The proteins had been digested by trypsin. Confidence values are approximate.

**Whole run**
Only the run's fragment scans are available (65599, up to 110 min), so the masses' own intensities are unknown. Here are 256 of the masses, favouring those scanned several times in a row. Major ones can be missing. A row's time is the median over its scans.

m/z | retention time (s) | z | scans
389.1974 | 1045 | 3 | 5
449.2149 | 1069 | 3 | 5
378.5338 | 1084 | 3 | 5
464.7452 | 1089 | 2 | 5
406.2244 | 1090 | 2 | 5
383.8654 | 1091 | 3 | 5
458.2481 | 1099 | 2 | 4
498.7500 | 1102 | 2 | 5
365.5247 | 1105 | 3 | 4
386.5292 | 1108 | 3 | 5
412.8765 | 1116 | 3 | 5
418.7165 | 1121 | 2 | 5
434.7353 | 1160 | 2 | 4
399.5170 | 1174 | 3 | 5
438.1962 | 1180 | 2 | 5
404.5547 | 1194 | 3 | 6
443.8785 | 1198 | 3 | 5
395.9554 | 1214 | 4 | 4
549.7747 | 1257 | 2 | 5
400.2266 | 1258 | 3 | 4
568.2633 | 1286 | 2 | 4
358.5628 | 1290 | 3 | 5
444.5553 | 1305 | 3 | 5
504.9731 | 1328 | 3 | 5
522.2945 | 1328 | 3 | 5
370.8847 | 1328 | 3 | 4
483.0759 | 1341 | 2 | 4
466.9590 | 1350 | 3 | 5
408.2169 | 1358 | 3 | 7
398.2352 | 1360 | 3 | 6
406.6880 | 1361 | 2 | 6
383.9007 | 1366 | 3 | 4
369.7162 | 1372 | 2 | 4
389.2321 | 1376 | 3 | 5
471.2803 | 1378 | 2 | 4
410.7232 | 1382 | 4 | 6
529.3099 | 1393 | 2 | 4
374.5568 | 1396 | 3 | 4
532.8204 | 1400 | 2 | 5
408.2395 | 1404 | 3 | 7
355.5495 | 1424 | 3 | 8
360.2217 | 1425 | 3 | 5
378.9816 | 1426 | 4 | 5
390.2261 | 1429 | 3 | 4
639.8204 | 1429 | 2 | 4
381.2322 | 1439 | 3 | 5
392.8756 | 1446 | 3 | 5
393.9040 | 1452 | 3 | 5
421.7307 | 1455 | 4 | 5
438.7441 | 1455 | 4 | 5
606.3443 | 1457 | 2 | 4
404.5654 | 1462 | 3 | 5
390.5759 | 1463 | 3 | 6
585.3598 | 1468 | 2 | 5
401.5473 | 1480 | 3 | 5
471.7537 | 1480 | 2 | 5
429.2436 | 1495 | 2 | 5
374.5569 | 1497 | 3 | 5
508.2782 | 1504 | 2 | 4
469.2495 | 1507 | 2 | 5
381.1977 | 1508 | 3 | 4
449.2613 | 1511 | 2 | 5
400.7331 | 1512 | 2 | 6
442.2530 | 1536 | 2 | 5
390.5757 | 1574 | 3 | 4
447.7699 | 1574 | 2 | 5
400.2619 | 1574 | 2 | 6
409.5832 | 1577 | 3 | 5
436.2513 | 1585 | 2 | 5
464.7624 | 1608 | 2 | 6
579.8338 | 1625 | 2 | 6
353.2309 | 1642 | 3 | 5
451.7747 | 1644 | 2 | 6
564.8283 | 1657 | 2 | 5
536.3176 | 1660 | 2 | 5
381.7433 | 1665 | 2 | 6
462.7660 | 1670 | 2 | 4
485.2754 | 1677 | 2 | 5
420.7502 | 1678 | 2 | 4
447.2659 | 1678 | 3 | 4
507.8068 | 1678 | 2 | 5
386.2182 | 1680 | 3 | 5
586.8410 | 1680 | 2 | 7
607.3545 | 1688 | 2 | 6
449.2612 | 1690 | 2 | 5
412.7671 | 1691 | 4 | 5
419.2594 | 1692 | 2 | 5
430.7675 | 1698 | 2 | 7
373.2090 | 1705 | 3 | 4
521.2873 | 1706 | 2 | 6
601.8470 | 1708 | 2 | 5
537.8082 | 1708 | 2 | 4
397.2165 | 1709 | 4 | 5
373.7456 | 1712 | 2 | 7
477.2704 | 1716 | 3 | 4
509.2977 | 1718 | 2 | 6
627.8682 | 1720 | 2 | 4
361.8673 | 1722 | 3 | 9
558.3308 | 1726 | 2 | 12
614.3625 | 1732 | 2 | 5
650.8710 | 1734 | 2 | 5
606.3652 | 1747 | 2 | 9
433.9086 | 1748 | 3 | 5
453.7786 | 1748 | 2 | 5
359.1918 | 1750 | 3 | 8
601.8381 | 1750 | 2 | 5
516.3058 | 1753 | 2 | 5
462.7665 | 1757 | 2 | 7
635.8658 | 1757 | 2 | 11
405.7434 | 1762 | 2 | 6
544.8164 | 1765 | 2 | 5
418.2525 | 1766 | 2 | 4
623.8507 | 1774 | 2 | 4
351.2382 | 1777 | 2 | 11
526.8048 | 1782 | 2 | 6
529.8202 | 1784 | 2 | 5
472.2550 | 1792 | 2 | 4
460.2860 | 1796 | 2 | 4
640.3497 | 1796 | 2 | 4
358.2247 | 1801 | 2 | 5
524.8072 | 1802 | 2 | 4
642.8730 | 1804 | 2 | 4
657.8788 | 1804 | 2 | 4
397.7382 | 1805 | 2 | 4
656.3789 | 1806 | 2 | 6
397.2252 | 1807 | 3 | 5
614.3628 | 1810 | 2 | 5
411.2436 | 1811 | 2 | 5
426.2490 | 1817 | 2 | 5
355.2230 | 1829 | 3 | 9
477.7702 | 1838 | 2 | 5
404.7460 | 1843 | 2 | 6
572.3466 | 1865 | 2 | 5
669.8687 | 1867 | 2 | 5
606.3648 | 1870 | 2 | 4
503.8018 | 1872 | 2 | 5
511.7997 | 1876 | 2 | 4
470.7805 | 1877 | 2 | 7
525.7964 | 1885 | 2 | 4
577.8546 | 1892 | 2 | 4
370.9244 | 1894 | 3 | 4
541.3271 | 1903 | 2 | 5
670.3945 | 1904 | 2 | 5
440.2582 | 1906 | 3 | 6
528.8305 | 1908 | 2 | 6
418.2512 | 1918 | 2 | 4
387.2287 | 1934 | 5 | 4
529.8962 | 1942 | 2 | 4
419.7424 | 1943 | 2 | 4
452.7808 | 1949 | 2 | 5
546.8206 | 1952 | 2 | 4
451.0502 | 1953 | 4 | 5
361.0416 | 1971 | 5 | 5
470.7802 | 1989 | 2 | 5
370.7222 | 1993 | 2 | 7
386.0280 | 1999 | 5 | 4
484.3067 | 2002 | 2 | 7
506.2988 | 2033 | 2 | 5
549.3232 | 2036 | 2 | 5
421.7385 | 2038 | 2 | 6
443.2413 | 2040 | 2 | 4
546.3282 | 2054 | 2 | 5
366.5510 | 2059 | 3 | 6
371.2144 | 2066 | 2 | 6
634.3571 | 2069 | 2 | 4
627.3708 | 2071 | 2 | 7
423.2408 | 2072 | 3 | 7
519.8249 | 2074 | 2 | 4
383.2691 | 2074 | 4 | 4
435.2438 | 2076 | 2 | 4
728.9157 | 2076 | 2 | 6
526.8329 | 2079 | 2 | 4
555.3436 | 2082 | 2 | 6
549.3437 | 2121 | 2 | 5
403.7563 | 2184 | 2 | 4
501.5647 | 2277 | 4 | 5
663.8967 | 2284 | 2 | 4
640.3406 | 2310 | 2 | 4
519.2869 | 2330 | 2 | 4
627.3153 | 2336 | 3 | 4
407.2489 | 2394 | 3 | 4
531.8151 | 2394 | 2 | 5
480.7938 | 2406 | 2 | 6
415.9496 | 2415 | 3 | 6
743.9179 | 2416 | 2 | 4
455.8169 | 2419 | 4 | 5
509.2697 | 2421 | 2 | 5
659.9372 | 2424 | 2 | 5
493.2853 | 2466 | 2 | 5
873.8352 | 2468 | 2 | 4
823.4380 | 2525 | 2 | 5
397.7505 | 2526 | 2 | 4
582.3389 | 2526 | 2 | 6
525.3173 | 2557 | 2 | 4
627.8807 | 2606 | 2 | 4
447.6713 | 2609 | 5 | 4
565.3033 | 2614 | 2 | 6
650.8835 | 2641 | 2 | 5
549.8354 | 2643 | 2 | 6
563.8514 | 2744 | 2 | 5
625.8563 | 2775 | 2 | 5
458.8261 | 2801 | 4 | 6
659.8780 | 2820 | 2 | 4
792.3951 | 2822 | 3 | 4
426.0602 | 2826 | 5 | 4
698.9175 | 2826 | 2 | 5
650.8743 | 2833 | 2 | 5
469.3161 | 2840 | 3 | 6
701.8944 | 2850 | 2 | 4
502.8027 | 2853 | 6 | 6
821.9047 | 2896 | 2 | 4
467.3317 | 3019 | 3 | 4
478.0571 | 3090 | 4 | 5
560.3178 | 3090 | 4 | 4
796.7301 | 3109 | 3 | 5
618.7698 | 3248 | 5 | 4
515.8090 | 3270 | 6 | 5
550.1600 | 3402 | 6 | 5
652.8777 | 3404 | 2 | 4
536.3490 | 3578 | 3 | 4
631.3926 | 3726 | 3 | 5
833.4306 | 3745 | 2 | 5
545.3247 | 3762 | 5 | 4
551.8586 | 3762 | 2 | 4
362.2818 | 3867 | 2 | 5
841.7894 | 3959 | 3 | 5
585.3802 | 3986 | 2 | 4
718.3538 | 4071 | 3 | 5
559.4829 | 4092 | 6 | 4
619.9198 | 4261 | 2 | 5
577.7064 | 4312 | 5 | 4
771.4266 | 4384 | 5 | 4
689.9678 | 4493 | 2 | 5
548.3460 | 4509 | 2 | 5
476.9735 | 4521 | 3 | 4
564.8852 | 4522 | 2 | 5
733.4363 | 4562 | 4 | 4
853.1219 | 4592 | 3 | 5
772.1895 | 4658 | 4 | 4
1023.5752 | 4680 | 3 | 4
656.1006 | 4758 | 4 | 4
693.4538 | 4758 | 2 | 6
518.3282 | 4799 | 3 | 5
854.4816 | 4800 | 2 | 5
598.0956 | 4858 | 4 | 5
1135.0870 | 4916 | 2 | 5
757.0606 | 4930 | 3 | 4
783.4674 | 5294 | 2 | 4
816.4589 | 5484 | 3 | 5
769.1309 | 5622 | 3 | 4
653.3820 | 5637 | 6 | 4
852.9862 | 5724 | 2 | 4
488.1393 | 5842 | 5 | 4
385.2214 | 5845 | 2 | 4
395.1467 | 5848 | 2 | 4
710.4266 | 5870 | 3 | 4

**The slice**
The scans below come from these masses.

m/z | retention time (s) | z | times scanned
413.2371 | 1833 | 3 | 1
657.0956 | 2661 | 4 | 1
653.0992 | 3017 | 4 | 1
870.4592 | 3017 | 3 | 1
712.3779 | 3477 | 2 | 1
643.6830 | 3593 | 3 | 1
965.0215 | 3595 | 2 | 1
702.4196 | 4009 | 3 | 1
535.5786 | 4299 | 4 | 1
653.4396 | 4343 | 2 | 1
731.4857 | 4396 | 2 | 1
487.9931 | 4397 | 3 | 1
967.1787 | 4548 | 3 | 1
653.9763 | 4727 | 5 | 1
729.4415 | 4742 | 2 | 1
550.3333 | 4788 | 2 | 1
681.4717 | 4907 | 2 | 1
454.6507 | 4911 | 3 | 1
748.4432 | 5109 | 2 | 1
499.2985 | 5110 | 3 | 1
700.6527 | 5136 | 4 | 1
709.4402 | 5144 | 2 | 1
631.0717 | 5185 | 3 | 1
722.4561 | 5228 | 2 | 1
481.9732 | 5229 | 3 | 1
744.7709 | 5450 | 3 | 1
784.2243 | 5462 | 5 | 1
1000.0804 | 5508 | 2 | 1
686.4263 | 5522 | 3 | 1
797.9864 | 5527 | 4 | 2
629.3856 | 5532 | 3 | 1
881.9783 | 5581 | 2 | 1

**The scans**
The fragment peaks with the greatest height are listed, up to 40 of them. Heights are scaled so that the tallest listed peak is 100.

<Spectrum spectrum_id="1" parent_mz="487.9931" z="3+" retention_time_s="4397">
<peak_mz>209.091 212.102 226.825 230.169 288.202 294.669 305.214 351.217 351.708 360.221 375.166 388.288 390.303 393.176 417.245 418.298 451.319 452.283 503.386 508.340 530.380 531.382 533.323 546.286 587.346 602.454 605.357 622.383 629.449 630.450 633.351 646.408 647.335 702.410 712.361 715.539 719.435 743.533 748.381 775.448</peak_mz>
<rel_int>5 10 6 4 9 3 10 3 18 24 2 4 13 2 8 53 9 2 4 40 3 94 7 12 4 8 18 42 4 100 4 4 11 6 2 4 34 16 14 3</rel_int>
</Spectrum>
Peak assignments:
y1: 451.319
y2: 508.340
y3: 622.383
y4: 719.435
y4(2+): 360.221
b1: 418.298
b2: 531.382
b3: 630.450
b4: 743.533
y3-NH3: 605.357
y4-NH3: 702.410
y4-NH3(2+): 351.708
a1: 390.303
a2: 503.386
a3: 602.454
a4: 715.539
int. PN: 212.102
whole tag: 305.214
Possible peptides: {"[TMTpro]-IIVIPNGK[TMTpro]": 0.99}

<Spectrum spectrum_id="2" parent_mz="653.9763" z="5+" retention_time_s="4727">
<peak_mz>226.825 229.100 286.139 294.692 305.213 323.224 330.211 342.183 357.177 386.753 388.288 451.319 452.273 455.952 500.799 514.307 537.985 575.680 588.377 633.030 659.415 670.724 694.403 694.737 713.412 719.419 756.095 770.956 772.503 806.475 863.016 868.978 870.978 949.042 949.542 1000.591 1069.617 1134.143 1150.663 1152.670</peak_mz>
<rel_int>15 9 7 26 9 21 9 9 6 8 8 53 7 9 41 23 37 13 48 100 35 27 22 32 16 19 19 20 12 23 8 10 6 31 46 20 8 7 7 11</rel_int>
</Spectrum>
Peak assignments:
y1: 451.319
y2: 588.377
y2(2+): 294.692
y3: 659.415
y3(2+): 330.211
y4: 772.503
y4(2+): 386.753
y5(2+): 452.273
y6: 1000.591
y6(2+): 500.799
y14-NH3(2+): 868.978
int. IGD: 286.139
int. PML: 342.183
int. AIGD: 357.177
whole tag: 305.213
Possible peptides: {"[TMTpro]-QLRTN[Deamidated]VPHIFAIGDIVGQPMLAHK[TMTpro] via the M+1 peak": 0.30, "[TMTpro]-Q[Deamidated]LRTNVPHIFAIGDIVGQPMLAHK[TMTpro] via the M+1 peak": 0.30, "[TMTpro]-QLRTNVPHIFAIGDIVGQ[Deamidated]PMLAHK[TMTpro] via the M+1 peak": 0.20}

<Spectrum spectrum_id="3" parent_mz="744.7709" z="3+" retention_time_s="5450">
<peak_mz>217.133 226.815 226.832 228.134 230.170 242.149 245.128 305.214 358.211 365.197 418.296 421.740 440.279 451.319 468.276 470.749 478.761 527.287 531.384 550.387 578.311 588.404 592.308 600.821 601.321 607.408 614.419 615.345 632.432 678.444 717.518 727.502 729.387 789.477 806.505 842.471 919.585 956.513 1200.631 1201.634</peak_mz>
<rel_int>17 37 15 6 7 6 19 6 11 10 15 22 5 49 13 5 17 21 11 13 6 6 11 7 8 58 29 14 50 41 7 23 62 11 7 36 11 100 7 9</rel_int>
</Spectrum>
Peak assignments:
y1: 451.319
y2: 550.387
y3: 607.408
y4: 678.444
y5: 806.505
y6: 919.585
b1: 468.276
b2: 615.345
b3: 729.387
b4: 842.471
b5: 956.513
b7: 1200.631
y5-NH3: 789.477
a1: 440.279
int. PF-CO: 217.133
int. NI: 228.134
int. LQ: 242.149
int. PF: 245.128
int. PFI: 358.211
whole tag: 305.214
b7 M+1: 1201.634
Possible peptides: {"[TMTpro]-YFNINPFILQAGVK[TMTpro]": 0.99}

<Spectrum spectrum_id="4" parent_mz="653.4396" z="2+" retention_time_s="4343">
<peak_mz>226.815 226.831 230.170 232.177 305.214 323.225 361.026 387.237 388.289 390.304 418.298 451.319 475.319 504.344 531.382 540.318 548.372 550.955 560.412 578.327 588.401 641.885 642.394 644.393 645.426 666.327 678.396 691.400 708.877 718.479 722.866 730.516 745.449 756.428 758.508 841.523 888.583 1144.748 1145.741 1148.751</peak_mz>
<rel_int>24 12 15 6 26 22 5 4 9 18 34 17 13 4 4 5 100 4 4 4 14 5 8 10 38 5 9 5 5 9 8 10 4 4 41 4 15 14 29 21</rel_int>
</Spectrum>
Peak assignments:
y1: 451.319
y2: 548.372
y4: 718.479
y6: 888.583
b1: 418.298
b2: 475.319
b3: 588.401
b4: 645.426
b5: 758.508
a1: 390.304
a3: 560.412
a5: 730.516
whole tag: 305.214
Possible peptides: {"[TMTpro]-IGLGIPK[TMTpro]": 0.99}

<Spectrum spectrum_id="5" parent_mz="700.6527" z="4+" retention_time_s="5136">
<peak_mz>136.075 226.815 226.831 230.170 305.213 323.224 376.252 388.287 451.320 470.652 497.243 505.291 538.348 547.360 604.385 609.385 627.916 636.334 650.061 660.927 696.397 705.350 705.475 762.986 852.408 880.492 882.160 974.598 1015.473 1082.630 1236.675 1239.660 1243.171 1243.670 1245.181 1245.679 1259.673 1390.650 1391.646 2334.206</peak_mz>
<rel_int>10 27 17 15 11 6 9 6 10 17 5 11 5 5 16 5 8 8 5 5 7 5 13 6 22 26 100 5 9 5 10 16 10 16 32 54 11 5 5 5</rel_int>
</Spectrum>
Peak assignments:
y7(2+): 705.475
y7(3+): 470.652
y8(2+): 762.986
y11(2+): 974.598
y11(3+): 650.061
y13(2+): 1082.630
b1: 376.252
b2: 505.291
b3: 636.334
b5: 852.408
b6: 1015.473
b9: 1390.650
b4-H2O: 705.350
p-NH3(4+): 696.397
Y immonium: 136.075
whole tag: 305.213
b9 M+1: 1391.646
Possible peptides: {"[TMTpro]-AEMSEYLFDK[TMTpro]LGLSK[TMTpro]R": 0.90}

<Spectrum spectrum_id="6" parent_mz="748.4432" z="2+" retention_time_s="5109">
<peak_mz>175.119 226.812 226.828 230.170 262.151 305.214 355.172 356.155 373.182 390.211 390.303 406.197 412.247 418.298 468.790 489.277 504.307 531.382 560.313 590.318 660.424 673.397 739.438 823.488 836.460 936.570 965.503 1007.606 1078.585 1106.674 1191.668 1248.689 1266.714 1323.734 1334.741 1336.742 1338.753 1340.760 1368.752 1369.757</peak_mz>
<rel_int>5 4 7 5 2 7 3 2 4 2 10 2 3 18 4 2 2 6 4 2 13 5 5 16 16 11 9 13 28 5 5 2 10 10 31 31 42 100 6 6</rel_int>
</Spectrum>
Peak assignments:
y1: 175.119
y2: 262.151
y3: 390.211
y4: 489.277
y5: 560.313
y6: 673.397
y7: 836.460
y8: 965.503
y9: 1078.585
b1: 418.298
b2: 531.382
b3: 660.424
b4: 823.488
b5: 936.570
b6: 1007.606
b7: 1106.674
y3-NH3: 373.182
a1: 390.303
p-H2O(2+): 739.438
int. LEY: 406.197
whole tag: 305.214
Possible peptides: {"[TMTpro]-ILEYLAVQSR": 0.99}

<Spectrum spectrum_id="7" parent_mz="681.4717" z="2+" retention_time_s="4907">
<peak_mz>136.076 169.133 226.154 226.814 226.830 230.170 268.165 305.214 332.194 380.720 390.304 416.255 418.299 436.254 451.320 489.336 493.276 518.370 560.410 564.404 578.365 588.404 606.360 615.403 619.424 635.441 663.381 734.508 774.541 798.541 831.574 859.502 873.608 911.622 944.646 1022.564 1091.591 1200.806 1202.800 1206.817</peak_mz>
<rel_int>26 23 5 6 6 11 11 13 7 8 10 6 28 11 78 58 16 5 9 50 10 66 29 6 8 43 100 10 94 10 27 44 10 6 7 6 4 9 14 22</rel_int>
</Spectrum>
Peak assignments:
y1: 451.320
y2: 564.404
y4: 774.541
y5: 873.608
y6: 944.646
b1: 418.299
b2: 489.336
b3: 588.404
b5: 798.541
b6: 911.622
a1: 390.304
a3: 560.410
int. AVP: 268.165
whole tag: 305.214
Possible peptides: {"[TMTpro]-LAVPLIK[TMTpro]": 0.90}
Probable second peptide in the scan: [TMTpro]-MGLGPVYSTPVALK[TMTpro] (3+), giving b2 493.276, b3 606.360, y3 635.441, b4 663.381, y4 734.508, b6 859.502, b7 1022.564

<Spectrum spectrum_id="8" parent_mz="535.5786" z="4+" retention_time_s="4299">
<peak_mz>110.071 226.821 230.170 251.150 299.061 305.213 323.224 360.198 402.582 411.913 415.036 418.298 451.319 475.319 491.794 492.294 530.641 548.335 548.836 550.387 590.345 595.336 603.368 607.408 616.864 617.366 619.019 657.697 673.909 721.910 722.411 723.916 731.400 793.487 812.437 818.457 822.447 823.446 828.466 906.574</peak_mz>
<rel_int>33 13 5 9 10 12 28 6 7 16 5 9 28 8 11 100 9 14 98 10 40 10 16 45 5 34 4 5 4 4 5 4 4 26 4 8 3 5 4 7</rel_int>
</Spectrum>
Peak assignments:
y1: 451.319
y2: 550.387
y3: 607.408
y4: 793.487
y5: 906.574
b3(2+): 492.294
b4(2+): 548.836
b5(2+): 617.366
b5(3+): 411.913
b6(2+): 673.909
b8(3+): 530.641
int. IH: 251.150
int. K[TMTpro]D: 548.335
H immonium: 110.071
whole tag: 305.213
Possible peptides: {"[TMTpro]-MK[TMTpro]DIHLWGVK[TMTpro]": 0.99}

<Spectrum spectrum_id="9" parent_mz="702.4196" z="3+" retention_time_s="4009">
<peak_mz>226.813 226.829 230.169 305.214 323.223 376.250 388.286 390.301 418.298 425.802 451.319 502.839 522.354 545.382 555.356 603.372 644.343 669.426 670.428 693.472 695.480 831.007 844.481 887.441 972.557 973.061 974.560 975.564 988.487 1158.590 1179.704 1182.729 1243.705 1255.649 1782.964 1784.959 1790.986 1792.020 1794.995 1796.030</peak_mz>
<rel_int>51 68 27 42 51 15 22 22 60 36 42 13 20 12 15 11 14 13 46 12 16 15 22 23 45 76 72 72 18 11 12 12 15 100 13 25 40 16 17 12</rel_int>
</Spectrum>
Peak assignments:
y6: 644.343
y8: 887.441
y9: 988.487
y11: 1158.590
y12: 1255.649
y13(2+): 844.481
b1: 418.298
b2(2+): 425.802
b4(2+): 502.839
b10(2+): 831.007
a1: 390.301
whole tag: 305.214
Possible peptides: {"[TMTpro]-LK[TMTpro]PGITGWAQVNGR": 0.99}

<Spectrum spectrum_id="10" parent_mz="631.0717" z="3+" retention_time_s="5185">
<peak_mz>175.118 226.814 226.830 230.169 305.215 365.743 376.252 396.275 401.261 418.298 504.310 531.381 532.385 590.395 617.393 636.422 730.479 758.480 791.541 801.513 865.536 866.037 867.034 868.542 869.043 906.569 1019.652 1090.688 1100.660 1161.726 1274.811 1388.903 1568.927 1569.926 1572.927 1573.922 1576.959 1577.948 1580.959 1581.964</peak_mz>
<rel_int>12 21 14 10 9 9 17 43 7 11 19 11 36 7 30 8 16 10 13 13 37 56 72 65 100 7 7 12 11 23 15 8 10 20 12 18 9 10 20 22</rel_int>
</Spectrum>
Peak assignments:
y1: 175.118
y4: 791.541
y4(2+): 396.275
y5: 906.569
y6: 1019.652
y7: 1090.688
y8: 1161.726
y9: 1274.811
y11(2+): 758.480
b1: 376.252
b2: 504.310
b3: 617.393
b4: 730.479
b5: 801.513
b8: 1100.660
y2-NH3: 590.395
whole tag: 305.215
Possible peptides: {"[TMTpro]-AQLLAAIDALK[TMTpro]R": 0.99}

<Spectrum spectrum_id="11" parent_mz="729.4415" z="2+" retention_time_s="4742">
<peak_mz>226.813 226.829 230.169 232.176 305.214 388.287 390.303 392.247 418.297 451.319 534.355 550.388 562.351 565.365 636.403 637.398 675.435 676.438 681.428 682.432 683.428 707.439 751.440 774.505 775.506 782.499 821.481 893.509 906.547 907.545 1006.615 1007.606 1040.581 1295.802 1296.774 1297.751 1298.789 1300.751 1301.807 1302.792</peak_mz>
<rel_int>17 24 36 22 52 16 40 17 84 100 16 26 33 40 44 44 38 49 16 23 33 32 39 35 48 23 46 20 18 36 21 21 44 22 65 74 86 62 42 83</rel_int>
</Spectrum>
Peak assignments:
y1: 451.319
y2: 637.398
y3: 751.440
y5: 893.509
y6: 1040.581
b1: 418.297
b2: 565.365
b3: 636.403
b4: 707.439
b5: 821.481
a1: 390.303
whole tag: 305.214
Possible peptides: {"[TMTpro]-IFAANWK[TMTpro]": 0.99}
Probable second peptide in the scan: [TMTpro]-SGLLVMVK[TMTpro] (2+), giving y2 550.388, b3 562.351, b4 675.435, y3 681.428, b5 774.505

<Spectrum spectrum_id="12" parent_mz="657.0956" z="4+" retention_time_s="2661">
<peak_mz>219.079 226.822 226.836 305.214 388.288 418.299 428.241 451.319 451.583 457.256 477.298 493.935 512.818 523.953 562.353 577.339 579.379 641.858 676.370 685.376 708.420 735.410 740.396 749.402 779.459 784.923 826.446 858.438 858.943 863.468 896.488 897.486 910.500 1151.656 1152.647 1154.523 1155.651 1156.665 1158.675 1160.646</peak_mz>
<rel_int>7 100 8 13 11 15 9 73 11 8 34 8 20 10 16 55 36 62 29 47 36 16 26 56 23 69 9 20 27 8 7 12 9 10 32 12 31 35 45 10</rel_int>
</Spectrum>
Peak assignments:
y1: 451.319
y2: 579.379
y3: 708.420
y4: 779.459
y5: 910.500
b3(2+): 477.298
b4(2+): 512.818
b5(2+): 577.339
b6(2+): 641.858
b7(2+): 685.376
b8(2+): 749.402
b9(2+): 784.923
b10(2+): 858.438
y2-NH3: 562.353
b7-H2O(2+): 676.370
b8-H2O(2+): 740.396
int. AM[Oxidation]: 219.079
whole tag: 305.214
b10(2+) M+1: 858.943
Possible peptides: {"[TMTpro]-K[TMTpro]SEAEESQAM[Oxidation]MAEQK[TMTpro]": 0.98}

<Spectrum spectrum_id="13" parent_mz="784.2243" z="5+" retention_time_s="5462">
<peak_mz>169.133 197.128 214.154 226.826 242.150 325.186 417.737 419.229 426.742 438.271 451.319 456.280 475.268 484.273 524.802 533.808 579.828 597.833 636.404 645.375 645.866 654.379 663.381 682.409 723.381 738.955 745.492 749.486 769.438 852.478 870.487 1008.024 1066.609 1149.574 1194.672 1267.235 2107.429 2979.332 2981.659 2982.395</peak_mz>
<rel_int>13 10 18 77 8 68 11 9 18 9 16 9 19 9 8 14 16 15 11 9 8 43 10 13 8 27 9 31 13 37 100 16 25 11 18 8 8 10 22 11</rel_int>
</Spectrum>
Peak assignments: nothing assigned
Possible peptides: unidentified

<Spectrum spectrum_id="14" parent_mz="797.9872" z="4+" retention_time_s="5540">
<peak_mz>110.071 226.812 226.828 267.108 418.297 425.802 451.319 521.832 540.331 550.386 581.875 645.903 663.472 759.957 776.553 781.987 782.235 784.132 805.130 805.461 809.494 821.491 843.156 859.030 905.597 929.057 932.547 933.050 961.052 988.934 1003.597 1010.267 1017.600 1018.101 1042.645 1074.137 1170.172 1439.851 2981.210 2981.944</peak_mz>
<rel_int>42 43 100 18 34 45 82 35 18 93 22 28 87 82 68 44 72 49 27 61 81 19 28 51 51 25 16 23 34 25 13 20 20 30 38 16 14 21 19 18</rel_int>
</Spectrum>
Peak assignments:
y1: 451.319
y2: 550.386
y3: 663.472
y4: 776.553
y5: 905.597
y6: 1042.645
y6(2+): 521.832
y18(2+): 1170.172
b1: 418.297
b2(2+): 425.802
b5(2+): 581.875
b6(2+): 645.903
b8(2+): 759.957
b9(2+): 809.494
b10(2+): 859.030
b11(2+): 932.547
b12(2+): 961.052
b13(2+): 1017.600
b14(2+): 1074.137
b16(3+): 805.130
p-CH4SO(4+): 781.987
int. HE: 267.108
H immonium: 110.071
p-CH4SO(4+) M+1: 782.235
b16(3+) M+1: 805.461
b11(2+) M+1: 933.050
b13(2+) M+1: 1018.101
Possible peptides: {"[TMTpro]-IK[TMTpro]PSQQLDVVM[Oxidation]GLLHEIIVK[TMTpro]": 0.99}

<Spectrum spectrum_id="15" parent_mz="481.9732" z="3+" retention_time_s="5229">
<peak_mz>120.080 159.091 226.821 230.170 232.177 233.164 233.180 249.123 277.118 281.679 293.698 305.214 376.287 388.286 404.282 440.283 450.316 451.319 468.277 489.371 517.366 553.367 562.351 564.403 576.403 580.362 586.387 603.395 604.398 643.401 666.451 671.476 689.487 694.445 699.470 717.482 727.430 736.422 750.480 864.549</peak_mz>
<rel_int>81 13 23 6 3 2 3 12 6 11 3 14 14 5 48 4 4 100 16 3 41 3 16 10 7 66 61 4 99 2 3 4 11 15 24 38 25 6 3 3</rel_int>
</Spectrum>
Peak assignments:
y1: 451.319
y2: 580.362
y3: 727.430
b1: 404.282
b2: 517.366
b3: 604.398
b4: 717.482
b5: 864.549
y2-H2O: 562.351
y2-H2O(2+): 281.679
b3-H2O: 586.387
b4-H2O: 699.470
a1: 376.287
a2: 489.371
a3: 576.403
a4: 689.487
int. FE-CO: 249.123
int. FE: 277.118
F immonium: 120.080
whole tag: 305.214
Possible peptides: {"[TMTpro]-VLSLFEK[TMTpro]": 0.99}

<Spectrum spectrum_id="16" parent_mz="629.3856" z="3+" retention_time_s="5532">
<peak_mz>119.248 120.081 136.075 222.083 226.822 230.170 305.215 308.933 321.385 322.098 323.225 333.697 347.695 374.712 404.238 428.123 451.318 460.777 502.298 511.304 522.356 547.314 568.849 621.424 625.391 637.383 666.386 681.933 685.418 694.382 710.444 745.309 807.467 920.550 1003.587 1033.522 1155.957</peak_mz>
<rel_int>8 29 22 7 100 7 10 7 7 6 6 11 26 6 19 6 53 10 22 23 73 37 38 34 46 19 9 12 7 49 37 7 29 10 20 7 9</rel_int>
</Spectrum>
Peak assignments:
y1: 451.318
y2: 522.356
y3: 621.424
b2: 547.314
b3: 694.382
b4: 807.467
b5: 920.550
b6-H2O: 1003.587
a3: 666.386
F immonium: 120.081
whole tag: 305.215
Possible peptides: {"[TMTpro]-QNFILTMLVAK[TMTpro]": 0.99}

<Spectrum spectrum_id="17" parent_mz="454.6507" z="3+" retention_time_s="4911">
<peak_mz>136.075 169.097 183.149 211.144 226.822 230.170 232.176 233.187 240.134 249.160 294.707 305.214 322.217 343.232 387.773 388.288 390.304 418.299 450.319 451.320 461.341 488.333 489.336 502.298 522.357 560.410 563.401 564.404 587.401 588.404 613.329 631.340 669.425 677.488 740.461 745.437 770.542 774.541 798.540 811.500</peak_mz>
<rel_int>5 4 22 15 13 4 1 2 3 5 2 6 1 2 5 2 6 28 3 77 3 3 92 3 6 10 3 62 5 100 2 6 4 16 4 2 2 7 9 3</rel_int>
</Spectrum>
Same neutral mass as scan 7, in a different charge state and at about the same time. Recurring here: that scan's b1, b2, b3, b5, y1, y2 and y4.
Peak assignments:
y1: 451.320
y2: 564.404
y3: 677.488
y4: 774.541
y4(2+): 387.773
b1: 418.299
b2: 489.336
b3: 588.404
b5: 798.540
a1: 390.304
a2: 461.341
a3: 560.410
a5: 770.542
int. PL-CO: 183.149
int. PL: 211.144
whole tag: 305.214
Possible peptides: {"[TMTpro]-LAVPLIK[TMTpro]": 0.99}

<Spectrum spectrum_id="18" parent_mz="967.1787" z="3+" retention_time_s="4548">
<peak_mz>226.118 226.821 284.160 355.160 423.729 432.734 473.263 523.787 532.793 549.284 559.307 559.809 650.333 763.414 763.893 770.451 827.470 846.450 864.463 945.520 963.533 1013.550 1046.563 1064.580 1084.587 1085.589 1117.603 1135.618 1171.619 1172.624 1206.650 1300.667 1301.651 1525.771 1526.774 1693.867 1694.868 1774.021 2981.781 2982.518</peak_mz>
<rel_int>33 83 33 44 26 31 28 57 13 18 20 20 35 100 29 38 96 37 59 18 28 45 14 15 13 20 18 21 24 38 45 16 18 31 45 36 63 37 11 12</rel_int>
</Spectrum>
Peak assignments:
y8: 770.451
y9: 827.470
y10: 1013.550
y11: 1084.587
y12: 1171.619
y13: 1300.667
y15: 1525.771
y17: 1693.867
b2: 549.284
b3: 650.333
b4: 763.414
b5: 864.463
b6: 963.533
b7: 1064.580
b8: 1135.618
b9: 1206.650
b5-H2O: 846.450
b6-H2O: 945.520
b7-H2O: 1046.563
b8-H2O: 1117.603
int. PQ: 226.118
int. PQE: 355.160
y15 M+1: 1526.774
y17 M+1: 1694.868
Possible peptides: {"[TMTpro]-EDTITVTAAPAPQESAWGPAATIAAR": 0.99}

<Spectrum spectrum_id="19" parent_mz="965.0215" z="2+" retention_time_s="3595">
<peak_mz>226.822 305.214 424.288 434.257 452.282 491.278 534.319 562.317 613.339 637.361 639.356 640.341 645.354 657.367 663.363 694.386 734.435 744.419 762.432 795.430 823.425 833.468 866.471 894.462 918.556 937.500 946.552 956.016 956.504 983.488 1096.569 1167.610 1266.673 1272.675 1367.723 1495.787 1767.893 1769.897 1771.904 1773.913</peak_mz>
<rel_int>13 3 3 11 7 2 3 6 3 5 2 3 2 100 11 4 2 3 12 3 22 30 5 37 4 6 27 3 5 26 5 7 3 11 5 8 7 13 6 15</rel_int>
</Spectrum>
Peak assignments:
y6: 657.367
y9: 983.488
y10: 1096.569
y11: 1167.610
y12: 1266.673
y13: 1367.723
y15: 1495.787
b1: 434.257
b2: 491.278
b3: 562.317
b4: 663.363
b5: 762.432
b6: 833.468
b7: 946.552
b10: 1272.675
y6-H2O: 639.356
y6-NH3: 640.341
b4-H2O: 645.354
b5-H2O: 744.419
a3: 534.319
a5: 734.435
a7: 918.556
p-H2O(2+): 956.016
p-NH3(2+): 956.504
whole tag: 305.214
Possible peptides: {"[TMTpro]-EGATVAIPNDPTNLGR": 0.99}

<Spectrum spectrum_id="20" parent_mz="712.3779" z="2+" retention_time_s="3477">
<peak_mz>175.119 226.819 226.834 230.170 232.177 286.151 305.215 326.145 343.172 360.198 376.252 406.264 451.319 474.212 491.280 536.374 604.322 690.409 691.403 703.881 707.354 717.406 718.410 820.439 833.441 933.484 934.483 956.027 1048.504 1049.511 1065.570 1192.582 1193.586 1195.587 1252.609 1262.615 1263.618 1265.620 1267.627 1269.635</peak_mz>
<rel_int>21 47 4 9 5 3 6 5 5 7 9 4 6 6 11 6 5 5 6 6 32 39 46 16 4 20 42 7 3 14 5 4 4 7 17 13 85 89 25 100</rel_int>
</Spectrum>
Peak assignments:
y1: 175.119
y3: 360.198
y5: 604.322
y6: 717.406
y8: 933.484
y9: 1048.504
b1: 376.252
b2: 491.280
b4: 707.354
b5: 820.439
y2-NH3: 286.151
y3-NH3: 343.172
y4-NH3: 474.212
whole tag: 305.215
Possible peptides: {"[TMTpro]-ADTDILMGQR": 0.99}

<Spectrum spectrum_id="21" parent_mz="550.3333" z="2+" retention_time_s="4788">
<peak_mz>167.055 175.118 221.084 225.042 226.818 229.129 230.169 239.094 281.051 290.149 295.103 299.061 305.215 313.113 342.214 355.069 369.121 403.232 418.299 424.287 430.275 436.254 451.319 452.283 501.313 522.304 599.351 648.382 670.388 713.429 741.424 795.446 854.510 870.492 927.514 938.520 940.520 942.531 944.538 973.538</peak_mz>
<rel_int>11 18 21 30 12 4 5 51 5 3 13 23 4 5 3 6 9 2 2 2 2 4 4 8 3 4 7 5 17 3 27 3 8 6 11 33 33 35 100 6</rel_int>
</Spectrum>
Peak assignments:
y1: 175.118
y4: 430.275
y5: 501.313
y6: 648.382
b1: 452.283
b2: 599.351
b3: 670.388
b4: 741.424
b5: 854.510
y2-NH3: 229.129
y3-NH3: 342.214
a1: 424.287
a4: 713.429
whole tag: 305.215
Possible peptides: {"[TMTpro]-FFAALAR": 0.99}

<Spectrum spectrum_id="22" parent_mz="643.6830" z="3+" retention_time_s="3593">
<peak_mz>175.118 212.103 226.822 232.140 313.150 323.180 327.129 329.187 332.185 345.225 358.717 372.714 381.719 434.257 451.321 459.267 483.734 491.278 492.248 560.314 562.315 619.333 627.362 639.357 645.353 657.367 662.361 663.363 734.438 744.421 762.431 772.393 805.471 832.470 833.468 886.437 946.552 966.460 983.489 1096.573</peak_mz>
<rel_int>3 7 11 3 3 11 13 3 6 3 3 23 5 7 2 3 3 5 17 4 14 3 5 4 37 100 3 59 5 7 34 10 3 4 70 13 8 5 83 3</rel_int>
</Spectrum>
Same neutral mass as scan 19, at another charge and at about the same time. The peaks in common include scan 19's b3, b4, b5, b6, b7, y6, y9 and y10.
Peak assignments:
y1: 175.118
y2: 232.140
y3: 345.225
y4: 459.267
y5: 560.314
y6: 657.367
y6(2+): 329.187
y7: 772.393
y8: 886.437
y9: 983.489
y9(2+): 492.248
y10: 1096.573
b1: 434.257
b2: 491.278
b3: 562.315
b4: 663.363
b5: 762.431
b6: 833.468
b7: 946.552
y6-H2O: 639.357
y9-NH3: 966.460
y9-NH3(2+): 483.734
b4-H2O: 645.353
b5-H2O: 744.421
a5: 734.438
a6: 805.471
int. PN: 212.103
int. PTN: 313.150
int. PND: 327.129
Possible peptides: {"[TMTpro]-EGATVAIPNDPTNLGR": 0.99}

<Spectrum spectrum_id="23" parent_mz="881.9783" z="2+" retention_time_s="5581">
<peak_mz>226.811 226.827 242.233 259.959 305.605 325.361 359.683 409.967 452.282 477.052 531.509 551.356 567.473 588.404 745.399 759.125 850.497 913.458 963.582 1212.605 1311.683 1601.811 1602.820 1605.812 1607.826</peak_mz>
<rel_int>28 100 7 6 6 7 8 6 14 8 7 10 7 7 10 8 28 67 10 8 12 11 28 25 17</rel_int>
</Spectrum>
Peak assignments:
y7: 913.458
y10: 1212.605
y11: 1311.683
b1: 452.282
b2: 551.356
b5: 850.497
b6: 963.582
Possible peptides: {"[TMTpro]-FVIADLPFMSYR": 0.75}

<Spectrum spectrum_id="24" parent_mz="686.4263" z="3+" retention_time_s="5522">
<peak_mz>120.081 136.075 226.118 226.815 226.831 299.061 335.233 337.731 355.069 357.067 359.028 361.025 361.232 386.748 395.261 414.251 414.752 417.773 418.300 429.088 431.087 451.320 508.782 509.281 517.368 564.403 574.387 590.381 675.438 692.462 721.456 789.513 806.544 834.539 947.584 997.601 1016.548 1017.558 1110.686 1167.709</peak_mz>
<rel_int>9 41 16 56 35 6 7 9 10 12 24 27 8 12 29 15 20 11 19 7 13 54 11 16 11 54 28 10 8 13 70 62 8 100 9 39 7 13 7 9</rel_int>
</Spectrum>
Peak assignments:
y1: 451.320
y2: 564.403
y3: 692.462
y4: 789.513
y4(2+): 395.261
y6: 947.584
b1: 418.300
b2: 517.368
b3: 574.387
b4: 721.456
b5: 834.539
b6: 997.601
b7: 1110.686
b8: 1167.709
y3-NH3: 675.438
y4-NH3(2+): 386.748
a5: 806.544
int. PQ: 226.118
F immonium: 120.081
Y immonium: 136.075
Possible peptides: {"[TMTpro]-IVGFLYLGTPQLK[TMTpro]": 0.99}

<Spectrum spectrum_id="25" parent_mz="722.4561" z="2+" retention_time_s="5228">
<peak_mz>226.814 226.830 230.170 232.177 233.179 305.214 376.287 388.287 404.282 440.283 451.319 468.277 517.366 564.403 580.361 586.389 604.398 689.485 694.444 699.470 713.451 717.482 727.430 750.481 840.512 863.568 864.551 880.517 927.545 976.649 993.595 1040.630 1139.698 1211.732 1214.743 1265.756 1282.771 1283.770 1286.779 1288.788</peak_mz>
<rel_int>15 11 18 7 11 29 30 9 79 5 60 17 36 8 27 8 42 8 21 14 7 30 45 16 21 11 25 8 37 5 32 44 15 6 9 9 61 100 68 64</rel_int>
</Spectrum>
The same neutral mass as scan 15, at another charge and at about the same time. Shared peaks include that scan's b1, b2, b3, b4, b5, y1, y2 and y3.
Peak assignments:
y1: 451.319
y2: 580.361
y3: 727.430
y4: 840.512
y5: 927.545
y6: 1040.630
b1: 404.282
b2: 517.366
b3: 604.398
b4: 717.482
b5: 864.551
b6: 993.595
b3-H2O: 586.389
b4-H2O: 699.470
a1: 376.287
a4: 689.485
p-H2O(2+): 713.451
whole tag: 305.214
Possible peptides: {"[TMTpro]-VLSLFEK[TMTpro]": 0.99}

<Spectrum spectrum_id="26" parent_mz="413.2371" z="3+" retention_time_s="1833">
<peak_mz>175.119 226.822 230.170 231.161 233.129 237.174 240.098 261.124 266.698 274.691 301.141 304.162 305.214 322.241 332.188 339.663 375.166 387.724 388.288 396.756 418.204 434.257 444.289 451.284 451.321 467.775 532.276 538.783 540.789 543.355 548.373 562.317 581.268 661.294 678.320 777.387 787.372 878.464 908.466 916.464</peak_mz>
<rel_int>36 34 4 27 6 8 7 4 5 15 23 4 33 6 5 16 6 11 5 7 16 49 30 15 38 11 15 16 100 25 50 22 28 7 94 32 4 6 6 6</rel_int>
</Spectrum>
Peak assignments:
y1: 175.119
y2: 304.162
y3: 418.204
y4: 581.268
y5: 678.320
y5(2+): 339.663
y6: 777.387
b1(2+): 231.161
b5(2+): 467.775
y5-NH3: 661.294
b2-NH3: 543.355
int. PYN: 375.166
whole tag: 305.214
Possible peptides: {"[TMTpro]-RVPYNER": 0.98}

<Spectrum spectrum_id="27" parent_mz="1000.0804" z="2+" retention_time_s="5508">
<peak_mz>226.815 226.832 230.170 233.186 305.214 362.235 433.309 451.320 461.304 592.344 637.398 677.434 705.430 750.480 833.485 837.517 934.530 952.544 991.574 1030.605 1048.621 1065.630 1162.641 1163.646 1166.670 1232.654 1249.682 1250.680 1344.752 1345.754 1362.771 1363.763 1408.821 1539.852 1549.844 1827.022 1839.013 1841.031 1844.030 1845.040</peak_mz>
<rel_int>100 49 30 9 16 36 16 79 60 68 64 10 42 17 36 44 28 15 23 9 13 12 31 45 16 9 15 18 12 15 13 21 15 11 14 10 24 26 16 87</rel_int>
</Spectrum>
Peak assignments:
y1: 451.320
y2: 637.398
y3: 750.480
y4: 837.517
y5: 952.544
y6: 1065.630
y7: 1166.670
b1: 362.235
b2: 461.304
b3: 592.344
b4: 705.430
b5: 833.485
b6: 934.530
b8: 1162.641
b9: 1249.682
b10: 1362.771
b7-NH3: 1030.605
b9-NH3: 1232.654
b10-H2O: 1344.752
b10-NH3: 1345.754
a2: 433.309
a4: 677.434
p-NH3(2+): 991.574
whole tag: 305.214
b9 M+1: 1250.680
b10 M+1: 1363.763
Possible peptides: {"[TMTpro]-GVMLQTLDSLWK[TMTpro]": 0.99}

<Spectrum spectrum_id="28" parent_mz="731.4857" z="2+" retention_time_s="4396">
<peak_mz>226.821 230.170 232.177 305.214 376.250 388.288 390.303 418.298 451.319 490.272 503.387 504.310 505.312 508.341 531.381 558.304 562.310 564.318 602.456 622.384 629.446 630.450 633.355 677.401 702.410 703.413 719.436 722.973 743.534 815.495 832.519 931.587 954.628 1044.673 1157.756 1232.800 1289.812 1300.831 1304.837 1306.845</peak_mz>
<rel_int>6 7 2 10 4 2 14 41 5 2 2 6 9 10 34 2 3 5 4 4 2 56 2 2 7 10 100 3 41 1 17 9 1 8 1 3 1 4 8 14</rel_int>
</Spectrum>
The same neutral mass as scan 1, in a different charge state and at about the same time. Shared peaks include that scan's b1, b2, b3, b4, y1, y2, y3 and y4.
Peak assignments:
y1: 451.319
y2: 508.341
y3: 622.384
y4: 719.436
y5: 832.519
y6: 931.587
y7: 1044.673
b1: 418.298
b2: 531.381
b3: 630.450
b4: 743.534
b6: 954.628
y4-NH3: 702.410
y5-NH3: 815.495
a1: 390.303
a2: 503.387
a3: 602.456
p-NH3(2+): 722.973
whole tag: 305.214
Possible peptides: {"[TMTpro]-IIVIPNGK[TMTpro]": 0.99}

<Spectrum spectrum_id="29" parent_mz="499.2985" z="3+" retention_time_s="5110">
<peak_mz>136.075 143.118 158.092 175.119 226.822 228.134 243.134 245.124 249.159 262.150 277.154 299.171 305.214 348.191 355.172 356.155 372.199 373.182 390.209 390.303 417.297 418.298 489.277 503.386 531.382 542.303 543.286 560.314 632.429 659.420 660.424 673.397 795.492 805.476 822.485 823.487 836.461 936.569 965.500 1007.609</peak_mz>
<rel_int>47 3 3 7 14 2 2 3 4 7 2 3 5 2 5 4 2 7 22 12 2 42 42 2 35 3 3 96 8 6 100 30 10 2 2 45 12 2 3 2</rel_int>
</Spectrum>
Same neutral mass as scan 6, in a different charge state and at about the same time. Shared peaks include that scan's y1, y2, y3, y4, y5, y6, y7 and y8.
Peak assignments:
y1: 175.119
y2: 262.150
y3: 390.209
y4: 489.277
y5: 560.314
y6: 673.397
y7: 836.461
y8: 965.500
b1: 418.298
b2: 531.382
b3: 660.424
b4: 823.487
b5: 936.569
b6: 1007.609
y1-NH3: 158.092
y2-NH3: 245.124
y3-H2O: 372.199
y3-NH3: 373.182
y5-H2O: 542.303
y5-NH3: 543.286
b4-H2O: 805.476
a1: 390.303
a2: 503.386
a3: 632.429
a4: 795.492
int. VQ: 228.134
int. LE: 243.134
int. YL-CO: 249.159
int. YL: 277.154
int. AVQ: 299.171
int. YLA: 348.191
Y immonium: 136.075
whole tag: 305.214
Possible peptides: {"[TMTpro]-ILEYLAVQSR": 0.99}

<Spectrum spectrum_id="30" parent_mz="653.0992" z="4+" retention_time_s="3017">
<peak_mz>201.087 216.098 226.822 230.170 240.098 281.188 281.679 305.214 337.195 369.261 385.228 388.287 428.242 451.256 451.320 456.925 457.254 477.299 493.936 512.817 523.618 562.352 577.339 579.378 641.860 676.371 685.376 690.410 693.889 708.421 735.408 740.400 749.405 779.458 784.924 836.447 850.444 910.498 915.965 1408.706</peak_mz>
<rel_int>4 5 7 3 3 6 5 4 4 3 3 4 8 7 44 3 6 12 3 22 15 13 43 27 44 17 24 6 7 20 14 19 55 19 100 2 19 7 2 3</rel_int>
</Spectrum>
Against scan 12, this peptide measures about 15.99 Da lighter. The peaks in common include scan 12's b7(2+), b8(2+), b9(2+), y1, y2, y3, y4 and y5. Shifted by that mass, divided by the ion's charge: that scan's b10(2+) to 850.444.
Peak assignments:
y1: 451.320
y2: 579.378
y3: 708.421
y4: 779.458
y5: 910.498
b1(2+): 369.261
b3(2+): 477.299
b4(2+): 512.817
b5(2+): 577.339
b6(2+): 641.860
b7(2+): 685.376
b8(2+): 749.405
b9(2+): 784.924
b10(2+): 850.444
b11(2+): 915.965
y2-NH3: 562.352
y2-NH3(2+): 281.679
y3-H2O: 690.410
b7-H2O(2+): 676.371
b8-H2O(2+): 740.400
int. EA: 201.087
int. SQ: 216.098
whole tag: 305.214
Possible peptides: {"[TMTpro]-K[TMTpro]SEAEESQAMMAEQK[TMTpro]": 0.99}

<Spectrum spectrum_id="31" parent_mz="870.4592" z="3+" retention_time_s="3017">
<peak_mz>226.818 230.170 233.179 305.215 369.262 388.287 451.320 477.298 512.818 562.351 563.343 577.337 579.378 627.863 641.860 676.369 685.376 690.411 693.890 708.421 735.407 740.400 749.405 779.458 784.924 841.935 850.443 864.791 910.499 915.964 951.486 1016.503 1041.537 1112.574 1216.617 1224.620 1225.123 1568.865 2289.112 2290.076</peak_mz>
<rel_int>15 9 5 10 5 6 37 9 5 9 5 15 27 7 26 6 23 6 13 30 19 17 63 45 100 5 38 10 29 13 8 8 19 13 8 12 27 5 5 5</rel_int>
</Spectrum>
Same neutral mass as scan 30, at another charge and at about the same time. Shared peaks include that scan's b9(2+), b10(2+), b11(2+), y1, y2, y3, y4 and y5.
Peak assignments:
y1: 451.320
y2: 579.378
y3: 708.421
y4: 779.458
y5: 910.499
y6: 1041.537
y7: 1112.574
b1(2+): 369.262
b3(2+): 477.298
b4(2+): 512.818
b5(2+): 577.337
b6(2+): 641.860
b7(2+): 685.376
b8(2+): 749.405
b9(2+): 784.924
b10(2+): 850.443
b11(2+): 915.964
b12(2+): 951.486
y2-NH3: 562.351
y3-H2O: 690.411
b7-H2O(2+): 676.369
b8-H2O(2+): 740.400
b10-NH3(2+): 841.935
p-NH3(3+): 864.791
whole tag: 305.215
Possible peptides: {"[TMTpro]-K[TMTpro]SEAEESQAMMAEQK[TMTpro]": 0.99}

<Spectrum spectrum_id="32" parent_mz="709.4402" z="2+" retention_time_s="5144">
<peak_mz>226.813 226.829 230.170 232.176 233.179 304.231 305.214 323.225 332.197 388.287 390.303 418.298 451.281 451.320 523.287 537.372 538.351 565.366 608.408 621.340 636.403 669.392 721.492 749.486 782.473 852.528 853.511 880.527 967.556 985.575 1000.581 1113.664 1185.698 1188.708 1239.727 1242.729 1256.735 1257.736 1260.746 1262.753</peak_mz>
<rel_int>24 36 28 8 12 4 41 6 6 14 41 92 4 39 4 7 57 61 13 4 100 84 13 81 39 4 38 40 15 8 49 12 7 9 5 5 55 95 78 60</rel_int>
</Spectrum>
Peak assignments:
y1: 451.320
y2: 538.351
y3: 669.392
y4: 782.473
y5: 853.511
y6: 1000.581
b1: 418.298
b2: 565.366
b3: 636.403
b4: 749.486
b5: 880.527
b6: 967.556
a1: 390.303
a2: 537.372
a3: 608.408
a4: 721.492
a5: 852.528
int. FAI: 332.197
whole tag: 305.214
Possible peptides: {"[TMTpro]-LFAIMSK[TMTpro]": 0.99}

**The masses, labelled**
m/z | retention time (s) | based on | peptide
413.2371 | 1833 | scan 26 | [TMTpro]-RVPYNER
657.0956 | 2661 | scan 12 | [TMTpro]-K[TMTpro]SEAEESQAM[Oxidation]MAEQK[TMTpro]
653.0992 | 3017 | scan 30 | [TMTpro]-K[TMTpro]SEAEESQAMMAEQK[TMTpro]
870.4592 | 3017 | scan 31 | [TMTpro]-K[TMTpro]SEAEESQAMMAEQK[TMTpro]
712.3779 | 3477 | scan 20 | [TMTpro]-ADTDILMGQR
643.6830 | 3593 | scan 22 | [TMTpro]-EGATVAIPNDPTNLGR
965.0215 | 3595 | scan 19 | [TMTpro]-EGATVAIPNDPTNLGR
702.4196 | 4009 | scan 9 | [TMTpro]-LK[TMTpro]PGITGWAQVNGR
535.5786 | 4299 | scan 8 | [TMTpro]-MK[TMTpro]DIHLWGVK[TMTpro]
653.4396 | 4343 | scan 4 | [TMTpro]-IGLGIPK[TMTpro]
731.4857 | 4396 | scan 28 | [TMTpro]-IIVIPNGK[TMTpro]
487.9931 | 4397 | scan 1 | [TMTpro]-IIVIPNGK[TMTpro]
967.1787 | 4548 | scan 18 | [TMTpro]-EDTITVTAAPAPQESAWGPAATIAAR
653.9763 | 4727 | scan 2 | [TMTpro]-QLRTN[Deamidated]VPHIFAIGDIVGQPMLAHK[TMTpro] via the M+1 peak (only a guess)
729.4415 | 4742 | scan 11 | [TMTpro]-IFAANWK[TMTpro]
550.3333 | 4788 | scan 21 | [TMTpro]-FFAALAR
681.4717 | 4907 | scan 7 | [TMTpro]-LAVPLIK[TMTpro]
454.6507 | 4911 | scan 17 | [TMTpro]-LAVPLIK[TMTpro]
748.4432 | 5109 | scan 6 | [TMTpro]-ILEYLAVQSR
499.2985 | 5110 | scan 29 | [TMTpro]-ILEYLAVQSR
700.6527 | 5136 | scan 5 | [TMTpro]-AEMSEYLFDK[TMTpro]LGLSK[TMTpro]R
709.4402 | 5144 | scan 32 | [TMTpro]-LFAIMSK[TMTpro]
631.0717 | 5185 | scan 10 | [TMTpro]-AQLLAAIDALK[TMTpro]R
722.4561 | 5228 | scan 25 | [TMTpro]-VLSLFEK[TMTpro]
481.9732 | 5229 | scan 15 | [TMTpro]-VLSLFEK[TMTpro]
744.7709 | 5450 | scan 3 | [TMTpro]-YFNINPFILQAGVK[TMTpro]
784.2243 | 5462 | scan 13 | unknown
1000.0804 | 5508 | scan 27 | [TMTpro]-GVMLQTLDSLWK[TMTpro]
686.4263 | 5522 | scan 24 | [TMTpro]-IVGFLYLGTPQLK[TMTpro]
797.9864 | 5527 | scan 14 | [TMTpro]-IK[TMTpro]PSQQLDVVM[Oxidation]GLLHEIIVK[TMTpro]
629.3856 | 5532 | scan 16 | [TMTpro]-QNFILTMLVAK[TMTpro]
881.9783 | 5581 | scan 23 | [TMTpro]-FVIADLPFMSYR (uncertain)